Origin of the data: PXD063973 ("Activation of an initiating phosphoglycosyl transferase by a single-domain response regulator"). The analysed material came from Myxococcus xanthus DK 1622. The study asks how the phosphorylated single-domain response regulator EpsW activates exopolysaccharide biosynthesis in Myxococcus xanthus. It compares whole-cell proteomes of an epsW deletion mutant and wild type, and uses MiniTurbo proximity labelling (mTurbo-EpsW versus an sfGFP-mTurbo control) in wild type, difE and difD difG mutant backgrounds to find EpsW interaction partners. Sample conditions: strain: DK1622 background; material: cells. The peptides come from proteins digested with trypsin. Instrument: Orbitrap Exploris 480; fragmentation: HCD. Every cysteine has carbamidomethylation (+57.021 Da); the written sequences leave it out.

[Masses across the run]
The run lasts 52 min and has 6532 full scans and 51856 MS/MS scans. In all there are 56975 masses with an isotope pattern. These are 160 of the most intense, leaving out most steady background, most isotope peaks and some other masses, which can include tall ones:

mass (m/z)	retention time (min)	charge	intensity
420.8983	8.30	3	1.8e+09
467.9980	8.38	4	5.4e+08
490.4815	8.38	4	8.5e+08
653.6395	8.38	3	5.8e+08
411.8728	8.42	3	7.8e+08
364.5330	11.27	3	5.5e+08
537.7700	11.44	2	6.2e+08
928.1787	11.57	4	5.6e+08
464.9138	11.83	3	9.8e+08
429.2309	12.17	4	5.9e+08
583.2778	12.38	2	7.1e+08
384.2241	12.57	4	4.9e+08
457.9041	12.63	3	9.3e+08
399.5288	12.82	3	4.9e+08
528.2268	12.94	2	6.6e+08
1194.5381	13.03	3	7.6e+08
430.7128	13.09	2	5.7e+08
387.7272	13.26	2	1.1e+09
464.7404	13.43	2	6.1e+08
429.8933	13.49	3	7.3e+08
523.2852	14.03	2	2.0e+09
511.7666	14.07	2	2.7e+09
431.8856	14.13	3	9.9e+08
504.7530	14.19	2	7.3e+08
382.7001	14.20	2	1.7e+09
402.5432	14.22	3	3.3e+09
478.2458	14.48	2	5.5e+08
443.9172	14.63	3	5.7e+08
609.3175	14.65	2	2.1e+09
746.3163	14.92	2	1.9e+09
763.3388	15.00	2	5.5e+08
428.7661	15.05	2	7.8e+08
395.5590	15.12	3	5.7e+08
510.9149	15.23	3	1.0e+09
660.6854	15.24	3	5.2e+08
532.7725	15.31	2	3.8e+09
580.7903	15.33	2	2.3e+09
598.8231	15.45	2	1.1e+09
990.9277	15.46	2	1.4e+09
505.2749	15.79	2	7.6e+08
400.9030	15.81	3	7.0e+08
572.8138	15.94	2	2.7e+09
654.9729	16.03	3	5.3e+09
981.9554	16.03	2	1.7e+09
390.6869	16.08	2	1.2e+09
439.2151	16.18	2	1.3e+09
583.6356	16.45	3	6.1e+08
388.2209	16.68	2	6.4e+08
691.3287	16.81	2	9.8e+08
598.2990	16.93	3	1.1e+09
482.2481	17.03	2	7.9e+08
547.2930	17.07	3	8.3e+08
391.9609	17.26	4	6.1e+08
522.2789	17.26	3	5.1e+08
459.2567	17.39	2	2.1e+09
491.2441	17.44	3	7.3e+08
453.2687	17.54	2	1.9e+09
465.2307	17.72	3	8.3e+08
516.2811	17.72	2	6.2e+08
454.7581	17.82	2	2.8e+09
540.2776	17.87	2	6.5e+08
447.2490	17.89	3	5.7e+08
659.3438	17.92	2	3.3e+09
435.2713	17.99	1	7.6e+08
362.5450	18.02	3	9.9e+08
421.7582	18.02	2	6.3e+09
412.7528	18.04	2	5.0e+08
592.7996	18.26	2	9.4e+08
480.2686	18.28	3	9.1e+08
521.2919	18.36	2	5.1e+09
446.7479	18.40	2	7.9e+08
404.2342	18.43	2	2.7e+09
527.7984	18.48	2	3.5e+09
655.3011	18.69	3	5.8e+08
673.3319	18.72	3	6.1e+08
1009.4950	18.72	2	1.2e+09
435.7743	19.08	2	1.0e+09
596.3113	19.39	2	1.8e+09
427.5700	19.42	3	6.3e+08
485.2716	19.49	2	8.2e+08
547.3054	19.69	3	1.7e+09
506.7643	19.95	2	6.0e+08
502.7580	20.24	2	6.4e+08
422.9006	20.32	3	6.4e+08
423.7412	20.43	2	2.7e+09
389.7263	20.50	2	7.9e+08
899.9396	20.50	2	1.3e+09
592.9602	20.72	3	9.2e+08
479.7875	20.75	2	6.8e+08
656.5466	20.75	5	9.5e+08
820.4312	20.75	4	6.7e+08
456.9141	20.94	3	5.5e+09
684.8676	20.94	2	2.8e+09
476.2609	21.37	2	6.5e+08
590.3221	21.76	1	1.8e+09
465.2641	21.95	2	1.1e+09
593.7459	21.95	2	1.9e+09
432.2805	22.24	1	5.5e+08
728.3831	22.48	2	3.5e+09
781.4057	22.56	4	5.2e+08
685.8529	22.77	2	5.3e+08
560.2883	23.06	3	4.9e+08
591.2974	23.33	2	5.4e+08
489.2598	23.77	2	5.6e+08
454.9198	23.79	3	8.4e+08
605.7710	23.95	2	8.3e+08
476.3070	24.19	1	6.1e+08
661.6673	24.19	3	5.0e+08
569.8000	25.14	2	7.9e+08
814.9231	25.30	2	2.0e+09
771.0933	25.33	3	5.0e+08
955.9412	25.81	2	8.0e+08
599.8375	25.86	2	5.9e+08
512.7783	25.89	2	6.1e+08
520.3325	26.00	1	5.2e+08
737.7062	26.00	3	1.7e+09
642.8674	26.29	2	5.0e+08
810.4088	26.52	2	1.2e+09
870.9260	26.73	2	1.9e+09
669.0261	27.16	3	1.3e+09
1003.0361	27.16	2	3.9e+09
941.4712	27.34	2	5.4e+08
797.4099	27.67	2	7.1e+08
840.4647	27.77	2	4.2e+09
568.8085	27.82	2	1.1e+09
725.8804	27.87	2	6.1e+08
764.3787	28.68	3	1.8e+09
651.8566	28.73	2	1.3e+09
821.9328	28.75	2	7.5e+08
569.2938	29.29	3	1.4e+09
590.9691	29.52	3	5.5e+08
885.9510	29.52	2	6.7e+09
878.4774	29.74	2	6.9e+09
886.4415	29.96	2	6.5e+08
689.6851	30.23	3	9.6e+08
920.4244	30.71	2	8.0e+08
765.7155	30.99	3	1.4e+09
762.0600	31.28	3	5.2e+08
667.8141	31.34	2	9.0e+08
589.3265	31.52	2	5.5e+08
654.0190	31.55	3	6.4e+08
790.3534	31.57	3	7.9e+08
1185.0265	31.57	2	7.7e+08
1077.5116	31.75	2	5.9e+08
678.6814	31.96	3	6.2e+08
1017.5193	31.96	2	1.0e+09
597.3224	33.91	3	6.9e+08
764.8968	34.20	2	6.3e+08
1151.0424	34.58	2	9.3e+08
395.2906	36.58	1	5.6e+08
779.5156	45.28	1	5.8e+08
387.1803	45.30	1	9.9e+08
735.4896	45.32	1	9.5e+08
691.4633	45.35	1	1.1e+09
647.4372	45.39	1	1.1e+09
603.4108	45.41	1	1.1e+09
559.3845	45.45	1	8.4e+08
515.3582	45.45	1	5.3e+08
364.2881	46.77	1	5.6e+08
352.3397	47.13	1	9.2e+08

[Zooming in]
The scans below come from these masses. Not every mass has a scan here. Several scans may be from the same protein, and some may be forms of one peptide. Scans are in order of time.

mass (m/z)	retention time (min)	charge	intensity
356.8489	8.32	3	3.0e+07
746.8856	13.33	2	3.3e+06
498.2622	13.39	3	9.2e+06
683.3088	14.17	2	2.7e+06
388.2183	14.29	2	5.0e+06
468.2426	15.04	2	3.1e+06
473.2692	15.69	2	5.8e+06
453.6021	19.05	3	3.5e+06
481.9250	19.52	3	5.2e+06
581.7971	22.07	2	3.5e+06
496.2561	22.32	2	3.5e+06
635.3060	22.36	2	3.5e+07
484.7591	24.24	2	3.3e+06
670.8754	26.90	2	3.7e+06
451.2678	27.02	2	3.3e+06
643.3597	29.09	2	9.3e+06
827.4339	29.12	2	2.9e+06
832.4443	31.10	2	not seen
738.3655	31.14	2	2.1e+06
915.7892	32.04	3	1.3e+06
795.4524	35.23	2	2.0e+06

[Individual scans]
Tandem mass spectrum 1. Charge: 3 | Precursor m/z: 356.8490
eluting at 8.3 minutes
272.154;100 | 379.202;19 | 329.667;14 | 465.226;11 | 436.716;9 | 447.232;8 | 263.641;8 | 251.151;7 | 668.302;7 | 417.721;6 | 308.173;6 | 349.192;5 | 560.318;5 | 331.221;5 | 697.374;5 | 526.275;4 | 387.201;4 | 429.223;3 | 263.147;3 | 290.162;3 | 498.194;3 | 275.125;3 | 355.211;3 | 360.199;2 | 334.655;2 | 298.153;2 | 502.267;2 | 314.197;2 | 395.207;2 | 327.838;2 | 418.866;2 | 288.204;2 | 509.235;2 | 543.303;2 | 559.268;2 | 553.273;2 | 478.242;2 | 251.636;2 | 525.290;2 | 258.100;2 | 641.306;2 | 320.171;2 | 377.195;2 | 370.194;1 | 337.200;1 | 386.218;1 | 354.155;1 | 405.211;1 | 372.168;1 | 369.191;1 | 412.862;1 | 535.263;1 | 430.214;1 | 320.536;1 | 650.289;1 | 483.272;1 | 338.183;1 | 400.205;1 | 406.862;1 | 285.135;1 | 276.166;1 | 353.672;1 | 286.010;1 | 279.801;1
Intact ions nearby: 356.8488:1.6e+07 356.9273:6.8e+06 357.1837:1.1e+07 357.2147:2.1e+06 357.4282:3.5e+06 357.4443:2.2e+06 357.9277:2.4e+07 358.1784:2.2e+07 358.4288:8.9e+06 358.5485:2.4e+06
Assigned peaks: 360.199 (y3+), 447.232 (y4+), 560.318 (y5+), 697.374 (y6+), 349.192 (y6++), 417.721 (y7++), 327.838 (y8+++), 372.168 (b3+), 429.223 (y4-H2O+), 354.155 (b3-H2O+)
Best match: SFHHLSANR
Posterior probability: 90%
Probably co-isolated: GLHSTGDVDPDRR (4+, m/z 356.93): 308.173 (b3+), 331.221 (y2+), 395.207 (b4+), 543.303 (y4+), 553.273 (b6+), 668.302 (b7+)

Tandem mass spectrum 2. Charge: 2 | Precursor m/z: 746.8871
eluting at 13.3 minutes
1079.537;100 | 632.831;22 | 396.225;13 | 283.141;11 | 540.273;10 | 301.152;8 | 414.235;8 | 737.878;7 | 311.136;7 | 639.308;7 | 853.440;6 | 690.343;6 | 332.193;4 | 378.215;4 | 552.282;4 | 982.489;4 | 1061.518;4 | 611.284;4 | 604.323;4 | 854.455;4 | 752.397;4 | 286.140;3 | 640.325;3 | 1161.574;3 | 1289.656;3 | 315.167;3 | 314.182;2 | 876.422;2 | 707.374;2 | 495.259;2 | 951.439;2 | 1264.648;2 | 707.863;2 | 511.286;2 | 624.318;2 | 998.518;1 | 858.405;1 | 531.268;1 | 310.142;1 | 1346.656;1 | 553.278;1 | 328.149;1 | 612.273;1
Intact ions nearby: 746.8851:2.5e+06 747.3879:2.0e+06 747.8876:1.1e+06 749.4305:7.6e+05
Assigned peaks: 332.193 (y3+), 495.259 (y4+), 552.282 (y5+), 639.308 (y6+), 752.397 (y7+), 853.440 (y8+), 982.489 (y9+), 1079.537 (y10+), 540.273 (y10++), 604.323 (y11++), 1264.648 (y12+), 632.831 (y12++), 690.343 (y13++), 286.140 (b3+), 414.235 (b4+), 511.286 (b5+), 640.325 (b6+), 854.455 (b8+), 998.518 (b10+), 1161.574 (b11+), 1289.656 (b12+), 1346.656 (b13+), 314.182 (y3-H2O+), 315.167 (y3-NH3+), 1061.518 (y10-H2O+), 531.268 (y10-H2O++), 624.318 (y12-NH3++), 396.225 (b4-H2O+), 737.878 (prec-H2O++), 301.152 (internal-DGK), 310.142 (internal-PET-H2O), 328.149 (internal-PET)
Best match: LDGKPETLSGYQGK
Posterior probability: 99%

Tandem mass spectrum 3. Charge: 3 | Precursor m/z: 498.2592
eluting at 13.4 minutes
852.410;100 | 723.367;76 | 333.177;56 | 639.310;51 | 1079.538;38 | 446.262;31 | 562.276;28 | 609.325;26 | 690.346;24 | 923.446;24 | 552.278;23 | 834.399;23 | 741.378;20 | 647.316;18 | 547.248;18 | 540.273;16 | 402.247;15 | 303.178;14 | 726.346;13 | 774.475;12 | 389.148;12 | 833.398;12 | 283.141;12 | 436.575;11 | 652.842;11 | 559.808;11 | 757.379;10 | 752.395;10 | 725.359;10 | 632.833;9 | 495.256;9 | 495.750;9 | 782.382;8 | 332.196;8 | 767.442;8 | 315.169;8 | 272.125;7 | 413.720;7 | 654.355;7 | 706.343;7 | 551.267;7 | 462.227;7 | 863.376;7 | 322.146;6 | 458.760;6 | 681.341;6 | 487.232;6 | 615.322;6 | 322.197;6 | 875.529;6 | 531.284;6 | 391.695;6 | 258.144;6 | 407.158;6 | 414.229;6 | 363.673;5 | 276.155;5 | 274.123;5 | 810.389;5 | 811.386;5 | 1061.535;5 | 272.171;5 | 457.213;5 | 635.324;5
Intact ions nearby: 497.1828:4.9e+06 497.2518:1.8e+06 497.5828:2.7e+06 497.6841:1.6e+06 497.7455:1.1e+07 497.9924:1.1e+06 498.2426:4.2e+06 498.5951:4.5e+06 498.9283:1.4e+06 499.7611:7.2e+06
Same neutral mass as scan 2, at another charge and at about the same time. The peaks in common include scan 2's y4+, y5+, y6+, y7+, y10+, y10++, y12++ and y13++.
Assigned peaks: 332.196 (y3+), 495.256 (y4+), 552.278 (y5+), 639.310 (y6+), 752.395 (y7+), 1079.538 (y10+), 540.273 (y10++), 632.833 (y12++), 690.346 (y13++), 741.378 (b7+), 315.169 (y3-NH3+), 1061.535 (y10-H2O+), 681.341 (y13-H2O++), 723.367 (b7-H2O+), 258.144 (a3+)
Best match: LDGKPETLSGYQGK
Posterior probability: 99%
Probably co-isolated: AAENYLGEK (2+, m/z 497.75): 272.125 (b3+), 276.155 (y2+), 333.177 (y3+), 446.262 (y4+), 609.325 (y5+), 852.410 (y7+), 923.446 (y8+)

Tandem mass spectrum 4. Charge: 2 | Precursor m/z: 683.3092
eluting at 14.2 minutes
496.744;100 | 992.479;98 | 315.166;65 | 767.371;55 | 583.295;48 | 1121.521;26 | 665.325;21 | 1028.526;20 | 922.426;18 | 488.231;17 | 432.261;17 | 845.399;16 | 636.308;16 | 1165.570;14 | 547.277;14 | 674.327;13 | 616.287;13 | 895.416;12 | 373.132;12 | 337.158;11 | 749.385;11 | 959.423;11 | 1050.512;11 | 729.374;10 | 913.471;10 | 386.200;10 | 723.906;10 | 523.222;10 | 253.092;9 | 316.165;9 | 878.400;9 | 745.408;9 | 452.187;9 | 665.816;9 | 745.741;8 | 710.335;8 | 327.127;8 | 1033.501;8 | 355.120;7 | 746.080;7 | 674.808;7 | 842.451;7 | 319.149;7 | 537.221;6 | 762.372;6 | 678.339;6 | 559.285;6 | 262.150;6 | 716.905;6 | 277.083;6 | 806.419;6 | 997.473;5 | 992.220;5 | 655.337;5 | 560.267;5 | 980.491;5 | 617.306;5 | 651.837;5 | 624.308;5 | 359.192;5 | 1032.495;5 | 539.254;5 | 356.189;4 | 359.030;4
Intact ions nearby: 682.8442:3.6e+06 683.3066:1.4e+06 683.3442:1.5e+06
Assigned peaks: 262.150 (y2+), 432.261 (y4+), 547.277 (y5+), 710.335 (y6+), 767.371 (y7+), 895.416 (y8+), 992.479 (y9+), 496.744 (y9++), 1121.521 (y10+), 373.132 (b4+), 878.400 (y8-NH3+), 488.231 (y9-NH3++), 355.120 (b4-H2O+)
Best match: EGGEPQGYDGLSR picked at isotope +1
Posterior probability: 99%

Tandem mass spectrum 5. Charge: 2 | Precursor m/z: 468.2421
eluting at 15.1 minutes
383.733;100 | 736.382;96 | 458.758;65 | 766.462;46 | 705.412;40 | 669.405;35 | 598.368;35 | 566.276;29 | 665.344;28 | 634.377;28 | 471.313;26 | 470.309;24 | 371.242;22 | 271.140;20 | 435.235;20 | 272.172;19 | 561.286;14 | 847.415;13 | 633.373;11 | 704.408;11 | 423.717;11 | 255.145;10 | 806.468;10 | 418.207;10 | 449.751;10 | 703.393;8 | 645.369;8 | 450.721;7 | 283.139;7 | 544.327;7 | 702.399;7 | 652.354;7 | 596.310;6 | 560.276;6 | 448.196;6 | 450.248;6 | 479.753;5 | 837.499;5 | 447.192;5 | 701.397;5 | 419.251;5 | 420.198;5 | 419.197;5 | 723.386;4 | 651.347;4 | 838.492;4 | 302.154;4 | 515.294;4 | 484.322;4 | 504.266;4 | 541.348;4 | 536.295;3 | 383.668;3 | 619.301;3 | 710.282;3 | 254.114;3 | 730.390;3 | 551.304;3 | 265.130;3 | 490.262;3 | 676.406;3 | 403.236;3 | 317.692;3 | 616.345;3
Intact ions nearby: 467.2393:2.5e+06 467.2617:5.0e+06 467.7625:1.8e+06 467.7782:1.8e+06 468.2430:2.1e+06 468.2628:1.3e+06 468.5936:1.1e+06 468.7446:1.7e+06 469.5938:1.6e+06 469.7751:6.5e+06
Assigned peaks: 435.235 (y3+), 566.276 (y4+), 665.344 (y5+), 736.382 (y6+), 271.140 (b3+), 418.207 (y3-NH3+), 847.415 (y7-NH3+), 254.114 (b3-NH3+), 302.154 (internal-AVM)
Best match: AQAVMPYR
Posterior probability: 90%
Not ruled out: AQAVMYPR - 5%
These differ by one swap of neighbours.
Probably co-isolated: QTAYVVPR (2+, m/z 467.26): 272.172 (y2+), 371.242 (y3+), 470.309 (y4+), 633.373 (y5+), 704.408 (y6+)

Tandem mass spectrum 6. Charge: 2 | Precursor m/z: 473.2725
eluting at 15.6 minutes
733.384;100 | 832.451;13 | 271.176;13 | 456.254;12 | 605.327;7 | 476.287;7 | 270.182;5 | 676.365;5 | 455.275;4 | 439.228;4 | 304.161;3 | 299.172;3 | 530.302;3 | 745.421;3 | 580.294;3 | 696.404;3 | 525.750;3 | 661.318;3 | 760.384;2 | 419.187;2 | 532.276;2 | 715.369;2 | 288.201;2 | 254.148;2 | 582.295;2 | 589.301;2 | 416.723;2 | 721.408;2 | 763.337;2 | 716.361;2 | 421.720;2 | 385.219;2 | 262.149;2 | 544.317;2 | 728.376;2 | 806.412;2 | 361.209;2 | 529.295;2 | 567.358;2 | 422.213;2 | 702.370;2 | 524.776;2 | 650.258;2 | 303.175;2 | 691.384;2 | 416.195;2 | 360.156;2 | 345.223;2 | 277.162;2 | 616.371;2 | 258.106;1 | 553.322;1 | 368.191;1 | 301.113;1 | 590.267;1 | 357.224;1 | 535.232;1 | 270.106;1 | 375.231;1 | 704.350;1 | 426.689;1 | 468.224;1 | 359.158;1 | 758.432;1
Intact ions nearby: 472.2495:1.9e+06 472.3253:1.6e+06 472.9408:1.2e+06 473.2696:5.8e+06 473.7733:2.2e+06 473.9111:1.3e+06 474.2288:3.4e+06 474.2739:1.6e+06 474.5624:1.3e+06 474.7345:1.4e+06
Assigned peaks: 262.149 (y2+), 375.231 (y3+), 476.287 (y4+), 605.327 (y5+), 676.365 (y6+), 733.384 (y7+), 832.451 (y8+), 416.723 (y8++), 270.182 (b3+), 357.224 (y3-H2O+), 715.369 (y7-H2O+), 716.361 (y7-NH3+), 258.106 (internal-GAE), 359.158 (internal-GAET)
Best match: LVGAETLSR
Posterior probability: 99%
Probably co-isolated: SRLPLEPAHIQR (3+, m/z 472.94): 303.175 (y2+), 553.322 (y4+), 567.358 (b5+), 696.404 (b6+), 721.408 (y6+)

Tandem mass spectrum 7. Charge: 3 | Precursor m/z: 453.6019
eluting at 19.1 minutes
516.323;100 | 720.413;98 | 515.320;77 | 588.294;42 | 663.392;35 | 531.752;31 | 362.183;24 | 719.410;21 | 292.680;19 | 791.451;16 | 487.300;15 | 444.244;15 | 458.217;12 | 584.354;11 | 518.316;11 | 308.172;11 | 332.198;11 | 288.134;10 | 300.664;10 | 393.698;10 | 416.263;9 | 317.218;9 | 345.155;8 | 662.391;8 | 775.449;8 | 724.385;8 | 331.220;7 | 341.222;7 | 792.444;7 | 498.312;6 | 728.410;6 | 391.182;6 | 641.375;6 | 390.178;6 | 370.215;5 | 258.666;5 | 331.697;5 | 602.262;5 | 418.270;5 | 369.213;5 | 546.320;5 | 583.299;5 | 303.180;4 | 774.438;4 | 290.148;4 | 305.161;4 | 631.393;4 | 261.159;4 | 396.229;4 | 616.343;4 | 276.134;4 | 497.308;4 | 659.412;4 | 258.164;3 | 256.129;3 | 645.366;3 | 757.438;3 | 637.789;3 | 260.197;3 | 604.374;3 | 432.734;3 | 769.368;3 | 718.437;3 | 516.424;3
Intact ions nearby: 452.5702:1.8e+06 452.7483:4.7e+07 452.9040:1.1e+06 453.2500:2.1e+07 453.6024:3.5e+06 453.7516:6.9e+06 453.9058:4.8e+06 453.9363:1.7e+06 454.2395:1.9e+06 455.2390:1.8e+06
Assigned peaks: 303.180 (y2+), 416.263 (y3+), 487.300 (y4+), 584.354 (y5+), 292.680 (y5++), 641.375 (y6+), 728.410 (y7+), 308.172 (b3+), 518.316 (b5+), 631.393 (b6+), 775.449 (b8+), 757.438 (b8-H2O+)
Best match: AVHPILSGPAIQR
Posterior probability: 90%

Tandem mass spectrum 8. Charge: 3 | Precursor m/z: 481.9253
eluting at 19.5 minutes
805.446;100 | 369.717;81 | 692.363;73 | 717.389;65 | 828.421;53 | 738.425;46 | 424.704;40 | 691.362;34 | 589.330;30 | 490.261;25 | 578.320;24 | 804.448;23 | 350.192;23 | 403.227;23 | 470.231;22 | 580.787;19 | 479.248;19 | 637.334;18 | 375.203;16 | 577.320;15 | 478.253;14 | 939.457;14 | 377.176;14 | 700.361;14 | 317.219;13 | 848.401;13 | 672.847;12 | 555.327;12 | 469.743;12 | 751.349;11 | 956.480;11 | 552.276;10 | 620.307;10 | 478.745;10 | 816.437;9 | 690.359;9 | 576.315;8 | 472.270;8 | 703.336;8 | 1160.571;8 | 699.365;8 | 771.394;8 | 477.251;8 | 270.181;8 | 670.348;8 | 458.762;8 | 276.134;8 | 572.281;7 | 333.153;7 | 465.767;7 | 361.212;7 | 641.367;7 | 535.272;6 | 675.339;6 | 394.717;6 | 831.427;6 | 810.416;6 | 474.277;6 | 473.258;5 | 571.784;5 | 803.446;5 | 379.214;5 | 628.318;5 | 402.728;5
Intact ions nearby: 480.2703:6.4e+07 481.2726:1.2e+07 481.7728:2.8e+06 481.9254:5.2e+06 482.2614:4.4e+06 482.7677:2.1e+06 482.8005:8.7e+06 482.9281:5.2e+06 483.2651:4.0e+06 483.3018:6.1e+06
Assigned peaks: 317.219 (y3+), 555.327 (y5+), 670.348 (y6+), 771.394 (y7+), 828.421 (y8+), 956.480 (y9+), 478.745 (y9++), 552.276 (y10++), 1160.571 (y11+), 580.787 (y11++), 637.334 (y12++), 672.847 (y13++), 810.416 (y8-H2O+), 939.457 (y9-NH3+), 469.743 (y9-H2O++), 470.231 (y9-NH3++), 571.784 (y11-H2O++), 572.281 (y11-NH3++), 628.318 (y12-H2O++)
Best match: VALGFQGTDTHGLK
Posterior probability: 99%

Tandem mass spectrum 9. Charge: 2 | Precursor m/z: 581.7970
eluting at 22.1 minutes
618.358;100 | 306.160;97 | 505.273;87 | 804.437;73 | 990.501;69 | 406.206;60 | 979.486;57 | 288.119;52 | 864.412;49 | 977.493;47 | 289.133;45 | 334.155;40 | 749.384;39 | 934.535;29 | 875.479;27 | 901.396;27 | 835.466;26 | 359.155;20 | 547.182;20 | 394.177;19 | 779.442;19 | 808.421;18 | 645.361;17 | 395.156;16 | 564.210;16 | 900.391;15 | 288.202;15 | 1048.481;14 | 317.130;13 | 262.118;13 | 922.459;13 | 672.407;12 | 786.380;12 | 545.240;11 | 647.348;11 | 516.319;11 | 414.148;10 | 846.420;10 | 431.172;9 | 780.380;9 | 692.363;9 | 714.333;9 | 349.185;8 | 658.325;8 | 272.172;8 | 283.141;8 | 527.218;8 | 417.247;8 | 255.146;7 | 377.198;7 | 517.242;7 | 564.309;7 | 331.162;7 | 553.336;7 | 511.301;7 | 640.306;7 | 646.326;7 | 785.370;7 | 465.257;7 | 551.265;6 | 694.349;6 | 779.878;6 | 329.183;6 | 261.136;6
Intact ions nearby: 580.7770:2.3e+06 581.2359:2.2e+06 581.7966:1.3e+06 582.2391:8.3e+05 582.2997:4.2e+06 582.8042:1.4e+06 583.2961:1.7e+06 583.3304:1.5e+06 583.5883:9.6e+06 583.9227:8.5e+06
Assigned peaks: 349.185 (y3+), 406.206 (y4+), 505.273 (y5+), 618.358 (y6+), 804.437 (y7+), 875.479 (y8+), 990.501 (y9+), 288.119 (b3+), 359.155 (b4+), 545.240 (b5+), 658.325 (b6+), 527.218 (b5-H2O+), 640.306 (b6-H2O+), 331.162 (a4+), 517.242 (a5+)
Best match: TADAWLVGSSR
Posterior probability: 99%
Probably co-isolated: ALGNYEVELR (2+, m/z 582.31): 288.202 (y2+), 417.247 (y3+), 645.361 (y5+), 808.421 (y6+), 922.459 (y7+), 979.486 (y8+)

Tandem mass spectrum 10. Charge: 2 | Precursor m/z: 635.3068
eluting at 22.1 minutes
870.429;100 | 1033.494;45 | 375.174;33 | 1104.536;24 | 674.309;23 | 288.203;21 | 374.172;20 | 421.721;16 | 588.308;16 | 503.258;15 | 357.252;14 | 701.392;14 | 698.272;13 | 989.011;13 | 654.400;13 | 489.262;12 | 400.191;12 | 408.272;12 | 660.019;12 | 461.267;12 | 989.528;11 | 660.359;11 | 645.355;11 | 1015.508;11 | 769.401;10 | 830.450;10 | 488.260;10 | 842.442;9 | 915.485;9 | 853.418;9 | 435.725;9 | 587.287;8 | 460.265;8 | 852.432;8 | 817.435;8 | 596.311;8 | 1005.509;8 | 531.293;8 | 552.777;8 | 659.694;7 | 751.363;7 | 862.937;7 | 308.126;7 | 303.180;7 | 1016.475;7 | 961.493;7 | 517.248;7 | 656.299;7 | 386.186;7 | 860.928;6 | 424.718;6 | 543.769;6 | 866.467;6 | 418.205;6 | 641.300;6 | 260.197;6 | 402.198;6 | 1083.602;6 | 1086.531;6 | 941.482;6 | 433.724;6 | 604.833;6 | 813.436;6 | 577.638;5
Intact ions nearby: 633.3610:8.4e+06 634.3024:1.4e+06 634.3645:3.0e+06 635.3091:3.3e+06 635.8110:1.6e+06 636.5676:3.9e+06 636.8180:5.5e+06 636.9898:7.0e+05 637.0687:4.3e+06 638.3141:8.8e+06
Assigned peaks: 400.191 (y3+), 596.311 (y5+), 402.198 (b4+), 587.287 (b6+), 674.309 (b7+), 386.186 (b8++), 870.429 (b9+), 435.725 (b9++), 1033.494 (b10+), 517.248 (b10++), 1104.536 (b11+), 552.777 (b11++), 656.299 (b7-H2O+), 852.432 (b9-H2O+), 853.418 (b9-NH3+), 1016.475 (b10-NH3+), 1086.531 (b11-H2O+), 543.769 (b11-H2O++), 842.442 (a9+), 1005.509 (a10+)
Best match: TKGDGQSPVYAF
Posterior probability: 99%

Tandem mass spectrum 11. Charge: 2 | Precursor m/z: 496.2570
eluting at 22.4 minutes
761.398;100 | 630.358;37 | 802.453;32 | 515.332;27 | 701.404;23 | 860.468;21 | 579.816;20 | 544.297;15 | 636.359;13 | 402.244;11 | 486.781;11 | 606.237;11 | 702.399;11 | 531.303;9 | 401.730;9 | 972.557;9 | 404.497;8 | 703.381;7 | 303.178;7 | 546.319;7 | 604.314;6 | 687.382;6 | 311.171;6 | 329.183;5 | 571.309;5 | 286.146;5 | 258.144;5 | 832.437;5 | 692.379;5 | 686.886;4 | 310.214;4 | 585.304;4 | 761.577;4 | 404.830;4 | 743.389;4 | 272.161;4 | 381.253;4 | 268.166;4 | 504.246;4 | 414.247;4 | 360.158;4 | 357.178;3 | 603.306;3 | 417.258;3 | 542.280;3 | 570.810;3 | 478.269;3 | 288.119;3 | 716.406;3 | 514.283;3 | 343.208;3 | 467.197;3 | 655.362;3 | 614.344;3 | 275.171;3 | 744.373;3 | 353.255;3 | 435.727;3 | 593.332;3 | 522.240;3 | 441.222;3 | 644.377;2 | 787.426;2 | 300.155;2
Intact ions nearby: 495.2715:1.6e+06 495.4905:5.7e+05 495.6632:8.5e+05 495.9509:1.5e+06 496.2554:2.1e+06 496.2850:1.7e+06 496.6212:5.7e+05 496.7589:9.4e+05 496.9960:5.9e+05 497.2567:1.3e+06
Assigned peaks: 303.178 (y2+), 402.244 (y3+), 515.332 (y4+), 630.358 (y5+), 761.398 (y6+), 860.468 (y7+), 743.389 (y6-H2O+), 744.373 (y6-NH3+), 360.158 (internal-MDL)
Best match: MVMDLVQR
Posterior probability: 99%

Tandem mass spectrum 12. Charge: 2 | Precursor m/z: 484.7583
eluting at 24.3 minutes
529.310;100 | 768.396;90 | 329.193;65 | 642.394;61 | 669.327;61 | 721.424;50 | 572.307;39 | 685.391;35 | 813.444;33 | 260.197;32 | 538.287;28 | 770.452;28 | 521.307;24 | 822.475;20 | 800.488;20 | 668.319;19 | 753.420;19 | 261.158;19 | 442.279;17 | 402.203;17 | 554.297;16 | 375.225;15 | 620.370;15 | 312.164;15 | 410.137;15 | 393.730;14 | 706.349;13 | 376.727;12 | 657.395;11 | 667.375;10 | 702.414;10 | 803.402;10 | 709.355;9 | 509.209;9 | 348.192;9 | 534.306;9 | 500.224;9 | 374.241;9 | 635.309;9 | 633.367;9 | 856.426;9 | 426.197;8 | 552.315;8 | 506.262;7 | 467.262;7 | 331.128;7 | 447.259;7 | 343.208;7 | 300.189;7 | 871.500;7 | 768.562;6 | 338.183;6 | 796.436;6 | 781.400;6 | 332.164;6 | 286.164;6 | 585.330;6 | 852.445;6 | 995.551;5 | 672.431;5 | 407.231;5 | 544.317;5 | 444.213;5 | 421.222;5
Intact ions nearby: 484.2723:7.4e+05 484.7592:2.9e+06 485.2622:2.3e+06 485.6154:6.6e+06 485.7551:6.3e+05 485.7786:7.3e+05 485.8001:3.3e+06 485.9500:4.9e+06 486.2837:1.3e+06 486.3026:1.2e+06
Assigned peaks: 260.197 (y2+), 375.225 (y3+), 538.287 (y4+), 669.327 (y5+), 768.396 (y6+), 300.189 (b3+), 410.137 (internal-MYD), 509.209 (internal-VMYD)
Best match: SLVMYDLK
Posterior probability: 99%
Probably co-isolated: KLGADSIQISLPGR (3+, m/z 485.62): 329.193 (y3+), 442.279 (y4+), 529.310 (y5+), 572.307 (b6+), 642.394 (y6+), 685.391 (b7+), 770.452 (y7+), 813.444 (b8+)

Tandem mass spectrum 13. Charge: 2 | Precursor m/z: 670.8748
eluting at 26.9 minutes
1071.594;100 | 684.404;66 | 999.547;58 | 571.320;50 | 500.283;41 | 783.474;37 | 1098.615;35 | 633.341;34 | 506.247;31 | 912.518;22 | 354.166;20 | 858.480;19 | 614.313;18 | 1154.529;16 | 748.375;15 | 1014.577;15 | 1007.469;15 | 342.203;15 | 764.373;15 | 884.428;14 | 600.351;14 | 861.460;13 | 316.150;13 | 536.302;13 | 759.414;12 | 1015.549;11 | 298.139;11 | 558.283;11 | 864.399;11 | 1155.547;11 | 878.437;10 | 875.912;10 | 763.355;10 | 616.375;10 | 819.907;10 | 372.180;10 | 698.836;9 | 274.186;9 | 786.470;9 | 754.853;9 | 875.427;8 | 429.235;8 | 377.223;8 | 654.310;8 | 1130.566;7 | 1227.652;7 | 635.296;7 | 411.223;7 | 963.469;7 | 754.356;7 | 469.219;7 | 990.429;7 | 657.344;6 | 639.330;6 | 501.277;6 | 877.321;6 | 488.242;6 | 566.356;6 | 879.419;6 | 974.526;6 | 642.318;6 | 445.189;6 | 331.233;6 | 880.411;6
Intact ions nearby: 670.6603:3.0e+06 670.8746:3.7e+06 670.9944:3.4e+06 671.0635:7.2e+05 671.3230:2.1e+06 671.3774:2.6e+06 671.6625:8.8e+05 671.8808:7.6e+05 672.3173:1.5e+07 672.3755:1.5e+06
Assigned peaks: 274.186 (y2+), 500.283 (y4+), 571.320 (y5+), 684.404 (y6+), 783.474 (y7+), 912.518 (y8+), 999.547 (y9+), 1098.615 (y10+), 1227.652 (y11+), 342.203 (b3+), 429.235 (b4+), 558.283 (b5+), 657.344 (b6+), 411.223 (b4-H2O+), 639.330 (b6-H2O+), 298.139 (internal-APE), 316.150 (internal-EVS), 445.189 (internal-EVSE)
Best match: IEVSEVLAPEVR
Posterior probability: 99%
Probably co-isolated: EIELENKFENMGAQMVK (3+, m/z 670.66): 372.180 (b3+), 377.223 (y3+), 633.341 (y6+), 1007.469 (y9+), 1154.529 (y10+)

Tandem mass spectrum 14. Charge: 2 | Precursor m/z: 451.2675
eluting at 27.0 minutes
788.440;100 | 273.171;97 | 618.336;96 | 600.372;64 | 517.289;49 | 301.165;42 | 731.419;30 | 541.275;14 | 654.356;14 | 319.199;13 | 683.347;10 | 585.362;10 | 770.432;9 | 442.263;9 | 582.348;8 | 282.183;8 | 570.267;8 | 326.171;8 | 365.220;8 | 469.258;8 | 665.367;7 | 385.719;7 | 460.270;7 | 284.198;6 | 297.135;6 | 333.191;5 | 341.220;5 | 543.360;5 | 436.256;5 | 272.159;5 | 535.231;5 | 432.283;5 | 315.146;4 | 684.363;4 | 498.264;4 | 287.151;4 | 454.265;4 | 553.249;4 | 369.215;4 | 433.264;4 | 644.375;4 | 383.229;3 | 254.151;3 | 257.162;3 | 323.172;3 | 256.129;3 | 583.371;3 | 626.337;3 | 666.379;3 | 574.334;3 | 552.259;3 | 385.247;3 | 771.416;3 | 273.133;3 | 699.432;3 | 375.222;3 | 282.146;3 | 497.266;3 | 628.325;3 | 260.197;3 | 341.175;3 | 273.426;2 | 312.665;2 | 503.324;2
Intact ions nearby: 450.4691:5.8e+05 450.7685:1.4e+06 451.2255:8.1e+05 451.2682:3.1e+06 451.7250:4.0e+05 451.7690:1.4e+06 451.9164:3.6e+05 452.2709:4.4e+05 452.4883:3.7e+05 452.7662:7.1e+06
Assigned peaks: 460.270 (y3+), 517.289 (y4+), 618.336 (y5+), 731.419 (y6+), 788.440 (y7+), 284.198 (b3+), 385.247 (b4+), 442.263 (b5+), 257.162 (y2-NH3+), 770.432 (y7-H2O+), 771.416 (y7-NH3+), 385.719 (y7-H2O++), 254.151 (internal-GLT-H2O), 272.159 (internal-GLT)
Best match: LGLTGWVR
Posterior probability: 99%

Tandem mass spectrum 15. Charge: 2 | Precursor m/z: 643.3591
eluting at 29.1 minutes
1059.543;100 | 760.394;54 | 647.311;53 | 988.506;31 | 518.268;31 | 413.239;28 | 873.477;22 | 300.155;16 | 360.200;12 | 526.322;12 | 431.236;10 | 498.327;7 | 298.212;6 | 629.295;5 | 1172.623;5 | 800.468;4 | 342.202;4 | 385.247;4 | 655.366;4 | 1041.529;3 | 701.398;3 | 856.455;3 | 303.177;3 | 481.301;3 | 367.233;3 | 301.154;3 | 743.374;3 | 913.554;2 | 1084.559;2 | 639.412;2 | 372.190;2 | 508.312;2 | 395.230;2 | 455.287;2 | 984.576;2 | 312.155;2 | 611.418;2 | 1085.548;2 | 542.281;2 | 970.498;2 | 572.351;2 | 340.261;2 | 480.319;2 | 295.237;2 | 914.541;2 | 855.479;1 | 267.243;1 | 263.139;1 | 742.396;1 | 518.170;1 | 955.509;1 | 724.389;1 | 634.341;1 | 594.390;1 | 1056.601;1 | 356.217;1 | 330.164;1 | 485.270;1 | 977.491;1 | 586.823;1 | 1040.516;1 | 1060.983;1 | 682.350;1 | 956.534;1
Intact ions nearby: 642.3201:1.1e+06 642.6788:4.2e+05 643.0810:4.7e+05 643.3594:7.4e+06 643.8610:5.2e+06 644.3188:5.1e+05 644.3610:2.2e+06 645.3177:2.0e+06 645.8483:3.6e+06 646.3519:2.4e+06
Assigned peaks: 303.177 (y3+), 360.200 (y4+), 431.236 (y5+), 518.268 (y6+), 647.311 (y7+), 760.394 (y8+), 873.477 (y9+), 988.506 (y10+), 1059.543 (y11+), 1172.623 (y12+), 298.212 (b3+), 413.239 (b4+), 526.322 (b5+), 639.412 (b6+), 855.479 (b8+), 629.295 (y7-H2O+), 743.374 (y8-NH3+), 372.190 (y8-NH3++), 856.455 (y9-NH3+), 970.498 (y10-H2O+), 1041.529 (y11-H2O+), 395.230 (b4-H2O+), 508.312 (b5-H2O+), 385.247 (a4+), 498.327 (a5+), 300.155 (internal-IAD), 312.155 (internal-LES-H2O), 330.164 (internal-LES), 342.202 (internal-DLL), 356.217 (internal-LLE)
Best match: LIADLLESAGAGR
Posterior probability: 99%

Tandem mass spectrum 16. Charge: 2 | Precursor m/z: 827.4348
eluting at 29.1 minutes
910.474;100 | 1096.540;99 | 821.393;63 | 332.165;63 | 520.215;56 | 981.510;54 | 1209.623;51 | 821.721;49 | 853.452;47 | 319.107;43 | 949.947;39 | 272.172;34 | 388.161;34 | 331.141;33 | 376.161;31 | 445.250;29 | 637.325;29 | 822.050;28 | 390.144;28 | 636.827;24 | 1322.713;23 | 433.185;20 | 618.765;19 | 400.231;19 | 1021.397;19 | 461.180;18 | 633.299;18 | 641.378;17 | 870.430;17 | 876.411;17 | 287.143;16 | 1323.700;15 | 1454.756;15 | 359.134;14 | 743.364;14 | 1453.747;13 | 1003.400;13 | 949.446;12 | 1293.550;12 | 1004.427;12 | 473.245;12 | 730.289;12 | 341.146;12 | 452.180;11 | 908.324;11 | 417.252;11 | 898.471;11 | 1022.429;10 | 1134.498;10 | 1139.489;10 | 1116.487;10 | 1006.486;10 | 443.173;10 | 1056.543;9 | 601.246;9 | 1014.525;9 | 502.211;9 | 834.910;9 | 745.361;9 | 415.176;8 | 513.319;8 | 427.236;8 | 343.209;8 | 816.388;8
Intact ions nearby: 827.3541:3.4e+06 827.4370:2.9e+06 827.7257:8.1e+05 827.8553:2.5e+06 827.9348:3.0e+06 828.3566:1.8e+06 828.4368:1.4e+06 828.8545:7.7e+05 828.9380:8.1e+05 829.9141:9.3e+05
Assigned peaks: 272.172 (y2+), 343.209 (y3+), 400.231 (y4+), 513.319 (y5+), 641.378 (y6+), 853.452 (y8+), 910.474 (y9+), 981.510 (y10+), 1096.540 (y11+), 1209.623 (y12+), 1322.713 (y13+), 1453.747 (y14+), 332.165 (b3+), 445.250 (b4+), 898.471 (b9+), 417.252 (a4+), 341.146 (internal-PDQ), 473.245 (internal-MLLD), 1454.756 (y14+ M+1)
Best match: TVMLLDAGPDQLGAPR
Posterior probability: 99%

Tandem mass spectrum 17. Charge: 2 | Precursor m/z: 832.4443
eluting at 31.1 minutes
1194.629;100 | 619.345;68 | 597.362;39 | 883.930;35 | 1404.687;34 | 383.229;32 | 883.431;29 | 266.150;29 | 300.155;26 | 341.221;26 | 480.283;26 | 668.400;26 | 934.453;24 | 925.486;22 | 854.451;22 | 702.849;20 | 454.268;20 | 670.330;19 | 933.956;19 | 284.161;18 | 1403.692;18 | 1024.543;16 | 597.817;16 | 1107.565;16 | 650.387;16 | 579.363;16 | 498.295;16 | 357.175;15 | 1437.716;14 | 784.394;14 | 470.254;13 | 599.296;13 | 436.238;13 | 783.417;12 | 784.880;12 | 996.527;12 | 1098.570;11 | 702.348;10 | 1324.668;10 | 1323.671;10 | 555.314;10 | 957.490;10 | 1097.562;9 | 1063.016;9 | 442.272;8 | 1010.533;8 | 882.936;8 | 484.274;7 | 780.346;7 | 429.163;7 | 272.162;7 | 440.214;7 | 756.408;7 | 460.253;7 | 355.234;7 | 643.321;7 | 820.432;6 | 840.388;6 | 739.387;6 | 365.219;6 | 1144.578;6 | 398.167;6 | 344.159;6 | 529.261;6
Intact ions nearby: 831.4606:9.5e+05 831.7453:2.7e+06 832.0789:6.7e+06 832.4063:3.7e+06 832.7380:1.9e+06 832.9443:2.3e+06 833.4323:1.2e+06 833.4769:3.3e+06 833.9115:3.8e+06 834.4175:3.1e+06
Assigned peaks: 436.238 (y4+), 599.296 (y5+), 670.330 (y6+), 783.417 (y7+), 854.451 (y8+), 925.486 (y9+), 996.527 (y10+), 1097.562 (y11+), 1194.629 (y12+), 597.817 (y12++), 1323.671 (y13+), 1437.716 (y14+), 341.221 (b3+), 470.254 (b4+), 739.387 (b7+), 357.175 (internal-LNE), 1098.570 (y11+ M+1), 1324.668 (y13+ M+1)
Best match: ILNEPTAAALAYGFGR
Posterior probability: 70%
Not ruled out: IINEPTAAALAYGFGR - 30%
The I/L forms fit the peaks equally well.

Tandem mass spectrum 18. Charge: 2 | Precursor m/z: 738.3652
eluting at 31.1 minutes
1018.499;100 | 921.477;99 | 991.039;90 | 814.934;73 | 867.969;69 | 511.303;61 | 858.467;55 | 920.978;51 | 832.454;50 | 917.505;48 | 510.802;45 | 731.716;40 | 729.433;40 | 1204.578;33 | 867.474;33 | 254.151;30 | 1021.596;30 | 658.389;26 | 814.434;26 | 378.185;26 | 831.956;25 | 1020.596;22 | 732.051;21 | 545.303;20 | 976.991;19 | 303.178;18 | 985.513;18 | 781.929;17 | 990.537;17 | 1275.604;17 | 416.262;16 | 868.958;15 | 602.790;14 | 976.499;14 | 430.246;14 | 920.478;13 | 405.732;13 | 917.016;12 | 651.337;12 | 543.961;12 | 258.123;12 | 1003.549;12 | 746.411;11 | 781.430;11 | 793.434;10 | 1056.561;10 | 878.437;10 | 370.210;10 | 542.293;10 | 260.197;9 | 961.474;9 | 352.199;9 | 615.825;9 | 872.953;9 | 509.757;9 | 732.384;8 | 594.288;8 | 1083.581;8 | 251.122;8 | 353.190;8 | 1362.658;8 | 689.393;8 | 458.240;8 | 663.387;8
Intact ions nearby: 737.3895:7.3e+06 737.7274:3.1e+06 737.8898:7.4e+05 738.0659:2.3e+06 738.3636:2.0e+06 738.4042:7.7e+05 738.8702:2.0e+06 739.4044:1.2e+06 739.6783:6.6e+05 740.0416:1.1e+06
Assigned peaks: 303.178 (y3+), 416.262 (y4+), 545.303 (y5+), 658.389 (y6+), 729.433 (y7+), 858.467 (y8+), 1018.499 (y9+), 509.757 (y9++), 1204.578 (y10+), 602.790 (y10++), 1275.604 (y11+), 1362.658 (y12+), 458.240 (b4+), 594.288 (y10-NH3++), 254.151 (b3-H2O+), 430.246 (a4+)
Best match: LSAWCEALELGAR
Posterior probability: 90%

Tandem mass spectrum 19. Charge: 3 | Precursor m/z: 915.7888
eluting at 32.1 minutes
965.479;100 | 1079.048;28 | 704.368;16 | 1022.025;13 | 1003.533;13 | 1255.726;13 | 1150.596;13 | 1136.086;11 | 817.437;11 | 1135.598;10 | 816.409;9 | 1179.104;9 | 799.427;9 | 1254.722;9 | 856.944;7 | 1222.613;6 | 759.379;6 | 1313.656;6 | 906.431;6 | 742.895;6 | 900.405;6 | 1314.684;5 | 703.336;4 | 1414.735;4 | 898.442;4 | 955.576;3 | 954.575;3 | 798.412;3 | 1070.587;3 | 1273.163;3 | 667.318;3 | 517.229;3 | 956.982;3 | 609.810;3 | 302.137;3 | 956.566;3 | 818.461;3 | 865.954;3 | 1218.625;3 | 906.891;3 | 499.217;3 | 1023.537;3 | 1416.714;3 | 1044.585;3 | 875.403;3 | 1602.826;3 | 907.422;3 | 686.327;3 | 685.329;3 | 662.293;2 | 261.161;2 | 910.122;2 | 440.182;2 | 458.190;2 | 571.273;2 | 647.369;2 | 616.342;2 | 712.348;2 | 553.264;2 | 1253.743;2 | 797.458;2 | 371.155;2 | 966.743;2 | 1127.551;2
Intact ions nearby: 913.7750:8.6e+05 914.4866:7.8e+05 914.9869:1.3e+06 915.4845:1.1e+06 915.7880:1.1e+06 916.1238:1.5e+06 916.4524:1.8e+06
Assigned peaks: 553.264 (y10++), 1218.625 (y11+), 609.810 (y11++), 667.318 (y12++), 759.379 (y14++), 965.479 (y18++), 1022.025 (y19++), 1079.048 (y20++), 1135.598 (y21++), 1179.104 (y22++), 1222.613 (y23++), 1273.163 (y24++), 302.137 (b3+), 703.336 (b7+), 816.409 (b8+), 956.982 (y18-NH3++), 371.155 (b4-H2O+), 458.190 (b5-H2O+), 571.273 (b6-H2O+), 685.329 (b7-H2O+), 798.412 (b8-H2O+), 910.122 (prec-NH3+++)
Best match: AETSSLNIPTVDLADLASDDSARVER
Posterior probability: 90%

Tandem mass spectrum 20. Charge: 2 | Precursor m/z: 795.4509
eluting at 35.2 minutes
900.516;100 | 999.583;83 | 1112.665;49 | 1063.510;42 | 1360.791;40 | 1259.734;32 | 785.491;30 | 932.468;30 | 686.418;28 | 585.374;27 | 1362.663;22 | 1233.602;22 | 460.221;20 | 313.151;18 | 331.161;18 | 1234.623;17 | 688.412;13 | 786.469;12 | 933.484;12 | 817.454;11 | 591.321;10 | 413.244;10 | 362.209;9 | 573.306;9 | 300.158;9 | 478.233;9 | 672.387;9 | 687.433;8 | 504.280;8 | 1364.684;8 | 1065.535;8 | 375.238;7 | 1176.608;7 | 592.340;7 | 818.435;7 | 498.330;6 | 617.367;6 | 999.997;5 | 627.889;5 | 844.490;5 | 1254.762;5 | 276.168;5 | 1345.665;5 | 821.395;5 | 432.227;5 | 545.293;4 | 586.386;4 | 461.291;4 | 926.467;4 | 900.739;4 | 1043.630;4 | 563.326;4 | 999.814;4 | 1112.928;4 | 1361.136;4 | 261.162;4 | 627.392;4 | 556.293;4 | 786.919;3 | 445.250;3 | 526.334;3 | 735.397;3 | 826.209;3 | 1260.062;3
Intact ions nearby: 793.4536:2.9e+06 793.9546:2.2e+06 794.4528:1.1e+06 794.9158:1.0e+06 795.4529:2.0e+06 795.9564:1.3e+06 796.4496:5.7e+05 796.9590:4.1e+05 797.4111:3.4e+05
Assigned peaks: 375.238 (y3+), 585.374 (y5+), 686.418 (y6+), 785.491 (y7+), 900.516 (y8+), 999.583 (y9+), 1112.665 (y10+), 1259.734 (y11+), 1360.791 (y12+), 331.161 (b3+), 478.233 (b4+), 591.321 (b5+), 672.387 (y12-NH3++), 313.151 (b3-H2O+), 460.221 (b4-H2O+), 573.306 (b5-H2O+), 261.162 (internal-FL), 362.209 (internal-TFL)
Best match: TQTFLVDVTPLSLR
Posterior probability: 99%
Probably co-isolated: LLEGLMDEAIEVTR (2+, m/z 794.92): 276.168 (y2+), 413.244 (b4+), 504.280 (y4+), 617.367 (y5+), 932.468 (y8+), 1063.510 (y9+), 1362.663 (y12+)

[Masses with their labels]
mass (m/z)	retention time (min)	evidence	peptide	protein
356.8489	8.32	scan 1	SFHHLSANR	Glutathione peroxidase (Q1D9R4)
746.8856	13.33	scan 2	LDGKPETLSGYQGK	Glutathione peroxidase (Q1D9R4)
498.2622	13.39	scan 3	LDGKPETLSGYQGK	Glutathione peroxidase (Q1D9R4)
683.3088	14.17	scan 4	EGGEPQGYDGLSR picked at isotope +1	Lipoprotein LpqB beta-propeller domain-containing protein (Q1CWV1)
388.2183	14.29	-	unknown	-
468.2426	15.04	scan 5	AQAVMPYR	Chaperone protein DnaK (Q1D8Q9)
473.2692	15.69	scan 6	LVGAETLSR	Lipoprotein LpqB beta-propeller domain-containing protein (Q1CWV1)
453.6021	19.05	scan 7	AVHPILSGPAIQR	prs
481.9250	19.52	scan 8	VALGFQGTDTHGLK	Glycosyl transferase, group 2 family protein (Q1DAZ1)
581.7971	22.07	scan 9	TADAWLVGSSR	Lipoprotein LpqB beta-propeller domain-containing protein (Q1CWV1)
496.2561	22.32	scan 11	MVMDLVQR	Chaperone protein DnaK (Q1D8Q9)
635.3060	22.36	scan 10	TKGDGQSPVYAF	Glutathione peroxidase (Q1D9R4)
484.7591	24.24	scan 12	SLVMYDLK	Uncharacterized protein (Q1D0W3)
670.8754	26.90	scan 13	IEVSEVLAPEVR	Lipoprotein LpqB beta-propeller domain-containing protein (Q1CWV1)
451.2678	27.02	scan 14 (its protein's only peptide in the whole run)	LGLTGWVR	acyP (rests on one peptide)
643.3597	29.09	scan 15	LIADLLESAGAGR	prs
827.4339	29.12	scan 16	TVMLLDAGPDQLGAPR	Lipoprotein LpqB beta-propeller domain-containing protein (Q1CWV1)
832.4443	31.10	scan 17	ILNEPTAAALAYGFGR (I or L uncertain)	Chaperone protein DnaK (Q1D8Q9)
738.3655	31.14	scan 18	LSAWCEALELGAR	Lipoprotein LpqB beta-propeller domain-containing protein (Q1CWV1)
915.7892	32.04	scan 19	AETSSLNIPTVDLADLASDDSARVER	Non-haem dioxygenase N-terminal domain-containing protein (Q1D5L5)
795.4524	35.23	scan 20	TQTFLVDVTPLSLR	Chaperone protein DnaK (Q1D8Q9)

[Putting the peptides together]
- Scans 1, 2, 3 and 10: 3 peptides of Glutathione peroxidase (MXAN_2389, Q1D9R4). These scans cover residues 41-63 and 136-147 of its 196 residues.
- Scans 4, 6, 9, 13, 16 and 18: 6 peptides of Lipoprotein LpqB beta-propeller domain-containing protein (MXAN_7009, Q1CWV1). These scans cover residues 47-59, 106-121, 181-204 and 208-228 of its 608 residues.
- Scans 5, 11, 17 and 20: 4 peptides of Chaperone protein DnaK (MXAN_2747, Q1D8Q9). These scans cover residues 87-94, 170-185, 306-313 and 385-398 of its 535 residues.
- Scans 7 and 15: 2 peptides of Ribose-phosphate pyrophosphokinase (prs, Q1D294). These scans cover residues 113-125 and 250-262 of its 316 residues.